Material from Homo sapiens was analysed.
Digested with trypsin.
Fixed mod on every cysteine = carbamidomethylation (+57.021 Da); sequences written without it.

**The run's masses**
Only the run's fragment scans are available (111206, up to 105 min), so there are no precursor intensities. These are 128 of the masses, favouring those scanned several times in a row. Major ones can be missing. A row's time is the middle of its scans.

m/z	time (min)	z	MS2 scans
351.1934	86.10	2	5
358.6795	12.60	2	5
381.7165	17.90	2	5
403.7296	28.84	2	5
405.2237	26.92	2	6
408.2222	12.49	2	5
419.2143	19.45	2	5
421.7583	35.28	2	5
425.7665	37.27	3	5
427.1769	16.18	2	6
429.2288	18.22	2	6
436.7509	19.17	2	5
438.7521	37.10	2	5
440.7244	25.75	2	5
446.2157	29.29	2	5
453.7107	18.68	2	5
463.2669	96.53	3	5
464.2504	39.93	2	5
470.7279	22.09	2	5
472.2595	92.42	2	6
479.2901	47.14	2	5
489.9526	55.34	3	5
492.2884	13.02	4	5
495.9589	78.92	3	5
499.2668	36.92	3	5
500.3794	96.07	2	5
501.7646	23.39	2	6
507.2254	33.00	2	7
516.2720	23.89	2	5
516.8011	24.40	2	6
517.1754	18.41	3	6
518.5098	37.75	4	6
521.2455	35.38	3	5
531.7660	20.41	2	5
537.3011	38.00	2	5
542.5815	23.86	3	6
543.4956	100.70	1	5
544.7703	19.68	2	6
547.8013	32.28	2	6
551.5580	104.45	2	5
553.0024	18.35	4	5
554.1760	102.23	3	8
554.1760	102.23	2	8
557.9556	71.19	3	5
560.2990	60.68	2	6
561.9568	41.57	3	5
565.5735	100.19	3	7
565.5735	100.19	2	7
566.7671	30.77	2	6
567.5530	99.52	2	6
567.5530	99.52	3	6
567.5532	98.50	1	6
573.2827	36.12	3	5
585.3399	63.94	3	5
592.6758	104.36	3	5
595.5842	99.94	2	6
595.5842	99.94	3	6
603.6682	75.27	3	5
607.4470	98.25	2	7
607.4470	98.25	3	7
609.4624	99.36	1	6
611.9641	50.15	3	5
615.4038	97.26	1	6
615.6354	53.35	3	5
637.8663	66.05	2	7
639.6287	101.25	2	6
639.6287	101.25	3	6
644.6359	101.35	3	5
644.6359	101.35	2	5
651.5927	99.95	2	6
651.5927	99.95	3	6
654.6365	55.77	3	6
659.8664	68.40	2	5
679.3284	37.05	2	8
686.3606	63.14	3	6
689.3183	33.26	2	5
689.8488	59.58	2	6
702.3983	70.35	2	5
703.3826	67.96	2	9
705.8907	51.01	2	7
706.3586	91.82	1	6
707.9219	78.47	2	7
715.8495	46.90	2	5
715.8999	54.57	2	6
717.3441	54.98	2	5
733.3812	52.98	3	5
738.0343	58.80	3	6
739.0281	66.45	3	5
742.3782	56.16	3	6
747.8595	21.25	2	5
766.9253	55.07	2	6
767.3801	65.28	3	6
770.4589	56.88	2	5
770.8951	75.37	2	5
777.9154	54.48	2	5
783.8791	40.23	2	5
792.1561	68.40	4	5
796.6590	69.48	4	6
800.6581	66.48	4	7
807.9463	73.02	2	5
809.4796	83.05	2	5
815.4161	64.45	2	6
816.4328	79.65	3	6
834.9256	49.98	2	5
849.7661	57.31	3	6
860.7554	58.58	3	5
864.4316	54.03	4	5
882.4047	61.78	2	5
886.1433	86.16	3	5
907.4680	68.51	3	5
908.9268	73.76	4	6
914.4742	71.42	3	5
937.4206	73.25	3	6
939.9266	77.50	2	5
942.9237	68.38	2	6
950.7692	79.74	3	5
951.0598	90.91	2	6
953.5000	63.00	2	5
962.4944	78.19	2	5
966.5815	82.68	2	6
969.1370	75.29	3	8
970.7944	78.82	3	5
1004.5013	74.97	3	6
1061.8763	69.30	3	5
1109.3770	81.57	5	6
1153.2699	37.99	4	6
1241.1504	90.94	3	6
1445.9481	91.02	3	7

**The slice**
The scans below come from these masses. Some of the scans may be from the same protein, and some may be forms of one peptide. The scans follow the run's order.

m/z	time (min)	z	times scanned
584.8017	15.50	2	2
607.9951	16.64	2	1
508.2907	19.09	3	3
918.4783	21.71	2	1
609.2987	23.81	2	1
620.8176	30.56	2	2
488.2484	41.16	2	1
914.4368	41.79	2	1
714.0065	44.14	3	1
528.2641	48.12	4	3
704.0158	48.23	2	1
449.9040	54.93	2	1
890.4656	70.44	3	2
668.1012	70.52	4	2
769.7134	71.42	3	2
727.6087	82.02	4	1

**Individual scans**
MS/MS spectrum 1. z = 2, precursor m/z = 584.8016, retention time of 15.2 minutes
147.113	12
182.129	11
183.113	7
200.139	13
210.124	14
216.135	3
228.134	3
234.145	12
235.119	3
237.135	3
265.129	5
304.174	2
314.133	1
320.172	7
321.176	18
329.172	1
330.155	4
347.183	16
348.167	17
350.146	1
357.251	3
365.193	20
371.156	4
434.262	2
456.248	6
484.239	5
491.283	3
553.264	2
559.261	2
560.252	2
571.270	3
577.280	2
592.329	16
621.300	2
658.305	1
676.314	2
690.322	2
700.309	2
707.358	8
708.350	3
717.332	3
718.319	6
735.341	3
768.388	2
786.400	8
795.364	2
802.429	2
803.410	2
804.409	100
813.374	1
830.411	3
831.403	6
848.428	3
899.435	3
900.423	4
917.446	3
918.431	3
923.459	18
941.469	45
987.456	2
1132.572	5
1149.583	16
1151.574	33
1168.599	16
Labelled peaks:
mz,ion
147.11,y1
234.15,y2
321.18,y3
434.26,y4
491.28,y5
592.33,y6
707.36,y7
804.41,y8
941.47,y9
228.13,b2
365.19,b3
735.34,b7
848.43,b8
216.14,y2-H2O
786.40,y8-H2O
923.46,y9-H2O
210.12,b2-H2O
347.18,b3-H2O
348.17,b3-NH3
559.26,b5-H2O
560.25,b5-NH3
717.33,b7-H2O
718.32,b7-NH3
830.41,b8-H2O
831.40,b8-NH3
917.45,b9-H2O
918.43,b9-NH3
200.14,a2
1168.60,prec
235.12,internal-HP
237.14,internal-VH
314.13,internal-PDT
350.15,internal-HPD
371.16,internal-PDTG
484.24,internal-PDTGI
571.27,internal-PDTGIS
Matches:
- QVHPDTGISSK: 0.99

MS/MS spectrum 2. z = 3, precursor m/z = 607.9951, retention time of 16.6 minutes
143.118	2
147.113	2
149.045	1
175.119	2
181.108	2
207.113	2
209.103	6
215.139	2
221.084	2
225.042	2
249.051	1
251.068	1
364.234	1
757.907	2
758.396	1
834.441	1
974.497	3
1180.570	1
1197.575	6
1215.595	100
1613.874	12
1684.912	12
Labelled peaks:
mz,ion
147.11,y1
757.91,y14++
1613.87,y15
1684.91,y16
209.10,b2
834.44,y16-NH3++
181.11,a2
Matches:
- HAVSEGTK(me)AVTK(me)YTSSK: 0.25

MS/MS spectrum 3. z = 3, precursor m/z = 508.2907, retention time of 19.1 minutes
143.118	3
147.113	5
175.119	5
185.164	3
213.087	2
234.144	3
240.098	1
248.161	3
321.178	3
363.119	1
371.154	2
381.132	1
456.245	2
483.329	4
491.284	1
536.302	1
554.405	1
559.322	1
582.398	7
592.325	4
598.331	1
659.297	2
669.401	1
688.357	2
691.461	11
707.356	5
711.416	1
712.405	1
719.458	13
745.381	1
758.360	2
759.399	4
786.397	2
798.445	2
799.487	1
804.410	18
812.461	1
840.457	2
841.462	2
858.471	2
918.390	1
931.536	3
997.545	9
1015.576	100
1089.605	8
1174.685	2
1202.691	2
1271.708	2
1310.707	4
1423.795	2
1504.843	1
Against scan 1, the neutral mass is about 354.26 Da heavier. Recurring here: scan 1's y1, y2, y3, y5, y6, y7 and y8. Shifted by that mass: that scan's b2 to 582.40 (b5 here), b3 to 719.46 (b6 here), b7 to 1089.61 (b10 here), b8 to 1202.69 (b11 here).
Labelled peaks:
mz,ion
147.11,y1
234.14,y2
321.18,y3
491.28,y5
592.33,y6
707.36,y7
804.41,y8
1310.71,y12
1423.80,y13
712.41,y13++
483.33,b4
582.40,b5
719.46,b6
931.54,b8
1089.61,b10
1202.69,b11
786.40,y8-H2O
799.49,b7-NH3
536.30,b10-H2O++
1271.71,b12-H2O
185.16,a2
554.41,a5
691.46,a6
213.09,internal-PD
371.15,internal-PDTG
Matches:
- VLK(me)QVHPDTGISSK: 0.85

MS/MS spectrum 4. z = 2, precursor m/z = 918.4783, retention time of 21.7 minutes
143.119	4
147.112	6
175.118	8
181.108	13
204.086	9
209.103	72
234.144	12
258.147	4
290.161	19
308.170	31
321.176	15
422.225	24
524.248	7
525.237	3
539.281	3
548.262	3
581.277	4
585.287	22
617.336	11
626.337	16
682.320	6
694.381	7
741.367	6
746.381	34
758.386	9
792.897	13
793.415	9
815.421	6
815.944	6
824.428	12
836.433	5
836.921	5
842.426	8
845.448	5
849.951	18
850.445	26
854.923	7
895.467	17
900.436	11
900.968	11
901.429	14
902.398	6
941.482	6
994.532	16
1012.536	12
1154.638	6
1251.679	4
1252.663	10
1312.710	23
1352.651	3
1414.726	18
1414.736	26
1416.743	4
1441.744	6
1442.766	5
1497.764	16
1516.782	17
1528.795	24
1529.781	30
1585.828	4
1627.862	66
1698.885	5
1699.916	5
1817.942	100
Labelled peaks:
mz,ion
147.11,y1
234.14,y2
321.18,y3
422.23,y4
585.29,y5
1154.64,y10
1312.71,y12
1441.74,y13
1528.80,y14
1627.86,y15
1698.89,y16
849.95,y16++
209.10,b2
308.17,b3
524.25,b5
581.28,b6
682.32,b7
1251.68,b12
626.34,b12++
1414.74,b13
758.39,b14++
290.16,b3-H2O
617.34,b12-H2O++
1497.76,b14-H2O
792.90,b15-H2O++
836.43,b16-H2O++
836.92,b16-NH3++
181.11,a2
258.15,internal-AVS
143.12,immonium K(ac)
850.45,y16++ isotope
Matches:
- HAVSEGTKAVTK(ac)YTSSK: 0.80
- HAVSEGTK(ac)AVTKYTSSK: 0.05
Localization is not certain.

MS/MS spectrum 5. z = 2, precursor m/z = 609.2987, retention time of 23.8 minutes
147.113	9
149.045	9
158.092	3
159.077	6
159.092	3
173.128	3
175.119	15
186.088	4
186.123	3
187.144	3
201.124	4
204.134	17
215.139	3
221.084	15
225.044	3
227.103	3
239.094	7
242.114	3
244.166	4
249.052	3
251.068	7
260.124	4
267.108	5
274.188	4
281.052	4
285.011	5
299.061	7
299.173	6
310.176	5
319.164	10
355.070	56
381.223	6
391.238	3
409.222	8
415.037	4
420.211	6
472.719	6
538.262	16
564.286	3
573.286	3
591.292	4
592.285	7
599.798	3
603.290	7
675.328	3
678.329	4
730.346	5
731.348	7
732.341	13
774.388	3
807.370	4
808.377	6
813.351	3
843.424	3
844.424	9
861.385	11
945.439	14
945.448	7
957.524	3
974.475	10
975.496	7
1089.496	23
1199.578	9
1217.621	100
Labelled peaks:
mz,ion
175.12,y1
732.34,y5
861.39,y6
974.48,y7
1089.50,y8
158.09,y1-NH3
227.10,b2-NH3
159.09,immonium W
Matches:
- KDLEEWNQR: 0.99

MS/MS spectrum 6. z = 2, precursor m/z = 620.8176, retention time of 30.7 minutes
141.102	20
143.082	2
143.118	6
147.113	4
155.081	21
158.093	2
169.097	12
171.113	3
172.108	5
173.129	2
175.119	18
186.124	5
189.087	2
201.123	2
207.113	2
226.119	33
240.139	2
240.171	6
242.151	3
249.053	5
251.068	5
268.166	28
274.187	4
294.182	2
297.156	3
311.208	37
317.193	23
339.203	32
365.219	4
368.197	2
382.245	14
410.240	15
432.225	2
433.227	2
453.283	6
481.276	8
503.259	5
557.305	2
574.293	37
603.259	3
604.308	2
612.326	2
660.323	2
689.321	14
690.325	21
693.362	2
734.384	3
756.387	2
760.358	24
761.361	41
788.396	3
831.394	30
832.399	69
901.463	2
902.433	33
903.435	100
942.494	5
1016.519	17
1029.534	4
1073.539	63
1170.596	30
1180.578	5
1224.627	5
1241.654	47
Labelled peaks:
mz,ion
175.12,y1
317.19,y3
432.23,y4
503.26,y5
574.29,y6
689.32,y7
760.36,y8
831.39,y9
902.43,y10
169.10,b2
226.12,b3
339.20,b4
410.24,b5
481.28,b6
158.09,y1-NH3
141.10,a2
311.21,a4
382.25,a5
453.28,a6
242.15,internal-GLA
268.17,internal-PGL
Matches:
- APGLAAADAADAAR: 0.99

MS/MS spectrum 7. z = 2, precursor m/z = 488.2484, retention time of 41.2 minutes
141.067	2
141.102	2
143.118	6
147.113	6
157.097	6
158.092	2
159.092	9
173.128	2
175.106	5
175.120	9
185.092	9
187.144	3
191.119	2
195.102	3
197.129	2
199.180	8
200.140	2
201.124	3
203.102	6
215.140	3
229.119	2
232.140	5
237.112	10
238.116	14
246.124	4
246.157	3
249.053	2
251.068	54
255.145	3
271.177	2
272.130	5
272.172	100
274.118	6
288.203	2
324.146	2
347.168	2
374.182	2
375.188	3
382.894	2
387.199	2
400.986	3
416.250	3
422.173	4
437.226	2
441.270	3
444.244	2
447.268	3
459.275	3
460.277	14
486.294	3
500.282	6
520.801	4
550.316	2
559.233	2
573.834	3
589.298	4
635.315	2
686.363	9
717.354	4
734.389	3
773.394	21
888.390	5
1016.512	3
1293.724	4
Labelled peaks:
mz,ion
175.12,y1
272.17,y2
387.20,y3
500.28,y4
686.36,y5
773.39,y6
203.10,b2
589.30,b5
158.09,y1-NH3
255.15,y2-NH3
185.09,b2-H2O
175.11,a2
201.12,internal-LD-CO
229.12,internal-LD
246.12,internal-SW-CO
274.12,internal-SW
159.09,immonium W
Matches:
- TTSWLDPR: 0.98

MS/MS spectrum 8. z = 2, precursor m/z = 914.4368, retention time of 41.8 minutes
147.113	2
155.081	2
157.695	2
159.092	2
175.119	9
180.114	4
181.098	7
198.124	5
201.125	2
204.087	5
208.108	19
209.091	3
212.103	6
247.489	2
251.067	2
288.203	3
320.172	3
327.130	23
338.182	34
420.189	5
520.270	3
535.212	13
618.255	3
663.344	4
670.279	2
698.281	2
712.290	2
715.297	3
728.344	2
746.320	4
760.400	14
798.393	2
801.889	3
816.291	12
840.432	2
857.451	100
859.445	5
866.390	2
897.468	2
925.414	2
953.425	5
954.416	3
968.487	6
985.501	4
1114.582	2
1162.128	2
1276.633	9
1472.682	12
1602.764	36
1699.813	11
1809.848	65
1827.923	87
Labelled peaks:
mz,ion
175.12,y1
338.18,y2
663.34,y5
760.40,y6
857.45,y7
985.50,y8
1276.63,y10
1602.76,y14
801.89,y14++
1699.81,y15
715.30,b7
320.17,y2-H2O
840.43,y7-NH3
968.49,y8-NH3
208.11,b2-H2O
209.09,b2-NH3
420.19,b5-NH3
535.21,b6-NH3
698.28,b7-NH3
953.43,b9-H2O
1472.68,b14-H2O
198.12,a2
155.08,internal-PG
212.10,internal-PGG
327.13,internal-PGGD
618.26,internal-PGGDYQ
Matches:
- QPPGGDYQQPPPLDYR: 0.99

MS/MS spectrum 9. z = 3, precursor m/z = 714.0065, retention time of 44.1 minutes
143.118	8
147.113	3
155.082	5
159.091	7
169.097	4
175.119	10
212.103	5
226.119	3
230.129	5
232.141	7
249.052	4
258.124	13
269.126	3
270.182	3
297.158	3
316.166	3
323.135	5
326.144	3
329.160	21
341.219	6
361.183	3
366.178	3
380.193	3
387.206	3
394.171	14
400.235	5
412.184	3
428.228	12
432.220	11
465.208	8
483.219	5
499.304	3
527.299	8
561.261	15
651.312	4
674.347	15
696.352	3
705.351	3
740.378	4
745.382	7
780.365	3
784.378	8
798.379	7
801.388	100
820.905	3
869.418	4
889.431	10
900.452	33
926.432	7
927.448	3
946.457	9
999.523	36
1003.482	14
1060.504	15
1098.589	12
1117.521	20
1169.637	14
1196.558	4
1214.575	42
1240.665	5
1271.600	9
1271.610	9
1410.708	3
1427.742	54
Labelled peaks:
mz,ion
175.12,y1
232.14,y2
361.18,y3
432.22,y4
561.26,y5
674.35,y6
745.38,y7
889.43,y9
946.46,y10
1003.48,y11
1060.50,y12
1117.52,y13
1214.58,y14
1271.60,y15
412.18,b5
483.22,b6
651.31,b8
798.38,b9
869.42,b10
926.43,b11
329.16,y6-NH3++
1196.56,y14-H2O
323.14,b4-H2O
394.17,b5-H2O
465.21,b6-H2O
780.37,b9-H2O
155.08,internal-GP
169.10,internal-AP
212.10,internal-GPG
226.12,internal-PGA
269.13,internal-GPGG
297.16,internal-PGAA
316.17,internal-PAF
326.14,internal-PGGGG
Matches:
- EGPGAAPAFAGPGGGGSGALEAEGR: 0.99

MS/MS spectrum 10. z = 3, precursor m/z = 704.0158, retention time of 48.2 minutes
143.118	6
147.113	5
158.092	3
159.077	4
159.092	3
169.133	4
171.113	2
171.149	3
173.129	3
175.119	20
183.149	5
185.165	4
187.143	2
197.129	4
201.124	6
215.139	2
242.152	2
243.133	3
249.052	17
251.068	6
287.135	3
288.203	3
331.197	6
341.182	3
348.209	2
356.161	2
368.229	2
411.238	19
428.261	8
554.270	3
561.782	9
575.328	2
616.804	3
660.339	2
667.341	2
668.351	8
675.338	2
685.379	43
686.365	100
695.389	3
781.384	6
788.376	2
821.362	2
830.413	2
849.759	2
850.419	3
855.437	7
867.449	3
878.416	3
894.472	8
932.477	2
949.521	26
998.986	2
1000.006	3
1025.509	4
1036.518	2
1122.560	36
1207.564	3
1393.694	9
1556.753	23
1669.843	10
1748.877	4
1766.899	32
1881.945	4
Labelled peaks:
mz,ion
175.12,y1
348.21,y5++
1393.69,y11
1556.75,y12
1669.84,y13
1766.90,y14
1881.95,y15
998.99,y16++
158.09,y1-NH3
660.34,y10-NH3++
1748.88,y14-H2O
932.48,y15-H2O++
201.12,a2
Matches:
- IDDPIYGTYYVDHINRR: 0.99

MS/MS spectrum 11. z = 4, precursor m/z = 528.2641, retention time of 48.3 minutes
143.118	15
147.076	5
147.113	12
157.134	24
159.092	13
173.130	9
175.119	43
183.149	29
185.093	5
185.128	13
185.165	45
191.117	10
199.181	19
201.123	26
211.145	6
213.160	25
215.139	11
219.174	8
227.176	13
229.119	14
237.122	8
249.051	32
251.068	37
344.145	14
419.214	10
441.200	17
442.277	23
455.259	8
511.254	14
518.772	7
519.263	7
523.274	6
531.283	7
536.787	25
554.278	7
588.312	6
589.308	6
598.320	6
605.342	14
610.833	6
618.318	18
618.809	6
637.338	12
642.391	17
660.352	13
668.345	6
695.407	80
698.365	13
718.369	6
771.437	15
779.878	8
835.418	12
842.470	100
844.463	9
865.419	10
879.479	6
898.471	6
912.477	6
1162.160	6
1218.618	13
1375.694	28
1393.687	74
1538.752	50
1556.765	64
Same neutral mass as scan 10, at another charge and at about the same time. Recurring here: scan 10's y1, y11 and y12.
Labelled peaks:
mz,ion
175.12,y1
695.41,y5
455.26,y7++
536.79,y8++
618.32,y9++
1393.69,y11
1556.77,y12
835.42,y13++
229.12,b2
344.15,b3
441.20,b4
554.28,b5
1375.69,y11-H2O
1538.75,y12-H2O
201.12,a2
183.15,internal-PI-CO
211.15,internal-PI
Matches:
- IDDPIYGTYYVDHINRR: 0.99

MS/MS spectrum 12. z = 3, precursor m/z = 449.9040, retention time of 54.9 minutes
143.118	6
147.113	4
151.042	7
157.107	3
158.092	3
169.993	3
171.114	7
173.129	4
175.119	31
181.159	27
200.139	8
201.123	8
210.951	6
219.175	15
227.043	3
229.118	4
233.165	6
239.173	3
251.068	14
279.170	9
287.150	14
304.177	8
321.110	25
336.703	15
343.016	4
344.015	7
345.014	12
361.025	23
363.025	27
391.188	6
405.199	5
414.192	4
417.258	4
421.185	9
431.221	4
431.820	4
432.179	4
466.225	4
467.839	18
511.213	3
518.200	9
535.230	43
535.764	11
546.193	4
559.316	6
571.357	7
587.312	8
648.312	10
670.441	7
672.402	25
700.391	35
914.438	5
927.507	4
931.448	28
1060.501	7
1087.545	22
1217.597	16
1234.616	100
Labelled peaks:
mz,ion
175.12,y1
421.19,y3
535.23,y4
648.31,y5
931.45,y7
466.23,y7++
1087.55,y8
1234.62,y9
417.26,b3
700.39,b5
157.11,y1-H2O
158.09,y1-NH3
518.20,y4-NH3
535.76,y8-NH3++
1217.60,y9-NH3
233.17,a2
304.18,internal-FR
Matches:
- LFRPWLNMDR: 0.99

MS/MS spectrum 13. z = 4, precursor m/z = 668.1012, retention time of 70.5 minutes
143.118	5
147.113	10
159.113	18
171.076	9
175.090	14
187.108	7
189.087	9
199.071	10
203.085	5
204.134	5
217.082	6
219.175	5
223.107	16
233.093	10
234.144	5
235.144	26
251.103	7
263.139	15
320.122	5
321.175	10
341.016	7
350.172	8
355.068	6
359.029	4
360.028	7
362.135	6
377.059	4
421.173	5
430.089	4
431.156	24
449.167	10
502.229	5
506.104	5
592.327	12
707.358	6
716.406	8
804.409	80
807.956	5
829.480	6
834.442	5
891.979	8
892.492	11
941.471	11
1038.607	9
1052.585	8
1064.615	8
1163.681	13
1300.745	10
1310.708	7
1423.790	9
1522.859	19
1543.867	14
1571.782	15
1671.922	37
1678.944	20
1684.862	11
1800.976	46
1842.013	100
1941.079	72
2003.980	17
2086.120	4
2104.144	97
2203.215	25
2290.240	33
Labelled peaks:
mz,ion
147.11,y1
234.14,y2
321.18,y3
592.33,y6
707.36,y7
804.41,y8
941.47,y9
1678.94,y15
1842.01,y16
1941.08,y17
2104.14,y18
1052.59,y18++
2203.22,y19
2290.24,y20
217.08,b2
2086.12,y18-H2O
199.07,b2-H2O
362.14,b3-H2O
449.17,b4-H2O
189.09,a2
159.11,internal-SV-CO
187.11,internal-SV
223.11,internal-SY-CO
233.09,internal-SY-H2O
235.14,internal-VY-CO
251.10,internal-SY
263.14,internal-VY
350.17,internal-YSV
143.12,immonium K(ac)
Matches:
- ESYSVYVYK(ac)VLKQVHPDTGISSK: 0.45
- ESYSVYVYKVLK(ac)QVHPDTGISSK: 0.35
Localization is not certain.

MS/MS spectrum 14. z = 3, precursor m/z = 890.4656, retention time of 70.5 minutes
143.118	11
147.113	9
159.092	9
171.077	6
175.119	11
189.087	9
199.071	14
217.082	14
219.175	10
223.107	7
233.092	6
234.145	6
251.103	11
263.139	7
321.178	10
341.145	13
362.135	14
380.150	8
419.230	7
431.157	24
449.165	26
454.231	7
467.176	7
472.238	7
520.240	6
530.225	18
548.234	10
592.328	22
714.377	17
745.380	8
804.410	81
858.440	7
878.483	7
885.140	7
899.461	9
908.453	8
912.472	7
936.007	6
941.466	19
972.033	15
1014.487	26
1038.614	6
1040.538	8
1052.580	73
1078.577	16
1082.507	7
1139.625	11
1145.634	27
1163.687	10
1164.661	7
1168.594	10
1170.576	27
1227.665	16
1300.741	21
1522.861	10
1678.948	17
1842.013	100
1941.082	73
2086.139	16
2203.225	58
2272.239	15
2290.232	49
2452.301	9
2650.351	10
Relative to scan 1, this peptide measures about 1500.79 Da heavier. Recurring here: scan 1's y1, y2, y3, y6, y8 and y9.
Labelled peaks:
mz,ion
147.11,y1
234.15,y2
321.18,y3
592.33,y6
804.41,y8
941.47,y9
1040.54,y10
1168.59,y11
1678.95,y15
1842.01,y16
1941.08,y17
1052.58,y18++
2203.23,y19
2290.23,y20
1145.63,y20++
217.08,b2
380.15,b3
467.18,b4
2086.14,y18-H2O
2272.24,y20-H2O
199.07,b2-H2O
362.14,b3-H2O
449.17,b4-H2O
548.23,b5-H2O
189.09,a2
223.11,internal-SY-CO
233.09,internal-SY-H2O
251.10,internal-SY
263.14,internal-VY
143.12,immonium K(ac)
Matches:
- ESYSVYVYK(ac)VLKQVHPDTGISSK: 0.60
- ESYSVYVYKVLK(ac)QVHPDTGISSK: 0.30
Localization is not certain.

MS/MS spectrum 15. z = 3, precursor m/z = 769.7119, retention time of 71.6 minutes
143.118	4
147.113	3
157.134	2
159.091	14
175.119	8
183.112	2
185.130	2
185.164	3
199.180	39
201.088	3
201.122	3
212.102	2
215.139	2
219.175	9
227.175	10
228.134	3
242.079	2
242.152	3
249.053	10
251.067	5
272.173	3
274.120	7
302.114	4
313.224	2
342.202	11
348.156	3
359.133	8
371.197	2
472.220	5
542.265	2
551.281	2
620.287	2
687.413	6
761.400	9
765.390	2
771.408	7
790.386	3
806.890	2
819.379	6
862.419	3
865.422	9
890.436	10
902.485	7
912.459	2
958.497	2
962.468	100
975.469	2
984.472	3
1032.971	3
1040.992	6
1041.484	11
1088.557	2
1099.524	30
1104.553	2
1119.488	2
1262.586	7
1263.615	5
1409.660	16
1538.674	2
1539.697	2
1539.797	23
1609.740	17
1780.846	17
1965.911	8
Labelled peaks:
mz,ion
175.12,y1
865.42,y7
962.47,y8
1099.52,y9
1262.59,y10
1409.66,y11
1609.74,y13
890.44,y15++
1965.91,y16
1040.99,y17++
227.18,b2
342.20,b3
371.20,y3-NH3
790.39,y6-H2O
199.18,a2
157.13,internal-LA-CO
185.13,internal-LA
201.09,internal-AE
242.15,internal-GLA
274.12,internal-DW-CO
302.11,internal-DW
348.16,internal-AEF
359.13,internal-DWG
472.22,internal-IDWG
159.09,immonium W
1041.48,y17++ isotope
Matches:
- LIDWGLAEFYHPGQEYNVR: 0.99

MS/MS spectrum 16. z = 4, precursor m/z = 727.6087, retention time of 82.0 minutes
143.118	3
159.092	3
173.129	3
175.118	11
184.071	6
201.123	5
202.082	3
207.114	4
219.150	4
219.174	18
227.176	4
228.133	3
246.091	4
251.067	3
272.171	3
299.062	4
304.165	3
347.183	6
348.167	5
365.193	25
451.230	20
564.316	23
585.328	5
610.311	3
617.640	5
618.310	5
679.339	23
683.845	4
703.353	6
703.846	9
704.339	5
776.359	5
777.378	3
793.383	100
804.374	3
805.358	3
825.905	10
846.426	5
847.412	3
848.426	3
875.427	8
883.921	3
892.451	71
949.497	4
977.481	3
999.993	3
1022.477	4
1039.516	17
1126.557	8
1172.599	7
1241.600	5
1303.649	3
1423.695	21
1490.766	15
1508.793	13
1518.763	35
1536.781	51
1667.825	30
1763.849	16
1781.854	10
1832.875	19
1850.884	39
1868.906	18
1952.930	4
Against scan 1, the neutral mass is about 1738.82 Da heavier. The peaks in common include that scan's b2, b3 and b8.
Labelled peaks:
mz,ion
175.12,y1
304.17,y2
451.23,y3
564.32,y4
679.34,y5
793.38,y6
892.45,y7
1039.52,y8
1126.56,y9
228.13,b2
365.19,b3
848.43,b8
1022.48,b10
618.31,b12++
683.85,b13++
1423.70,b14
1536.78,b15
1667.83,b16
1781.85,b17
1868.91,b18
776.36,y6-NH3
875.43,y7-NH3
347.18,b3-H2O
348.17,b3-NH3
703.35,b14-H2O++
703.85,b14-NH3++
1518.76,b15-H2O
825.91,b16-NH3++
1763.85,b17-H2O
1850.88,b18-H2O
1508.79,a15
173.13,internal-IS-CO
184.07,internal-NS-H2O
201.12,internal-IS
202.08,internal-NS
246.09,internal-MN
Matches:
- QVHPDTGISSK(me)AMGIMNSFVNDIFER: 0.85

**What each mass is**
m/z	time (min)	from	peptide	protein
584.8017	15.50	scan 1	QVHPDTGISSK	H2BC9 (or a close relative)
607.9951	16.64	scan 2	HAVSEGTK(me)AVTK(me)YTSSK (only a guess)	H2BC9 (or a close relative), if the peptide is right
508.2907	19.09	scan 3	VLK(me)QVHPDTGISSK	H2BC9 (or a close relative)
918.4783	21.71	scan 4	HAVSEGTKAVTK(ac)YTSSK (site uncertain)	H2BC9 (or a close relative)
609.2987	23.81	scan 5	KDLEEWNQR	CLTB
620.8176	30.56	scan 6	APGLAAADAADAAR	MAGI2
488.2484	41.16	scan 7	TTSWLDPR	MAGI2 (or a close relative)
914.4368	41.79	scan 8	QPPGGDYQQPPPLDYR	MAGI2
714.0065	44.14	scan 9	EGPGAAPAFAGPGGGGSGALEAEGR	MAGI2
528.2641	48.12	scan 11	IDDPIYGTYYVDHINRR	MAGI2
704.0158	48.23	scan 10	IDDPIYGTYYVDHINRR	MAGI2
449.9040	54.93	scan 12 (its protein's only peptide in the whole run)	LFRPWLNMDR	BCAT2 (rests on one peptide)
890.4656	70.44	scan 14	ESYSVYVYK(ac)VLKQVHPDTGISSK (site uncertain)	H2BC9 (or a close relative)
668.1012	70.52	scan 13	ESYSVYVYK(ac)VLKQVHPDTGISSK (only a guess)	H2BC9 (or a close relative), if the peptide is right
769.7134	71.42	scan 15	LIDWGLAEFYHPGQEYNVR	CSNK2A1 (or a close relative)
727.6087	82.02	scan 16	QVHPDTGISSK(me)AMGIMNSFVNDIFER	H2BC9 (or a close relative)

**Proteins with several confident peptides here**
- Scans 1, 3, 4, 14 and 16: 5 peptides of Histone H2B type 1-H (H2BC9, Q93079). These scans cover residues 36-73 and 110-126 of its 126 residues. Each could also come from a close relative. Scans 2 and 13 may belong here too.
- Scans 6, 7, 8, 9, 10 and 11: 5 peptides of Membrane-associated guanylate kinase, WW and PDZ domain-containing protein 2 (MAGI2, Q86UL8). These scans cover residues 327-334, 357-373, 1100-1115, 1349-1362 and 1381-1405 of its 1455 residues. 1 of the peptides could also come from a close relative.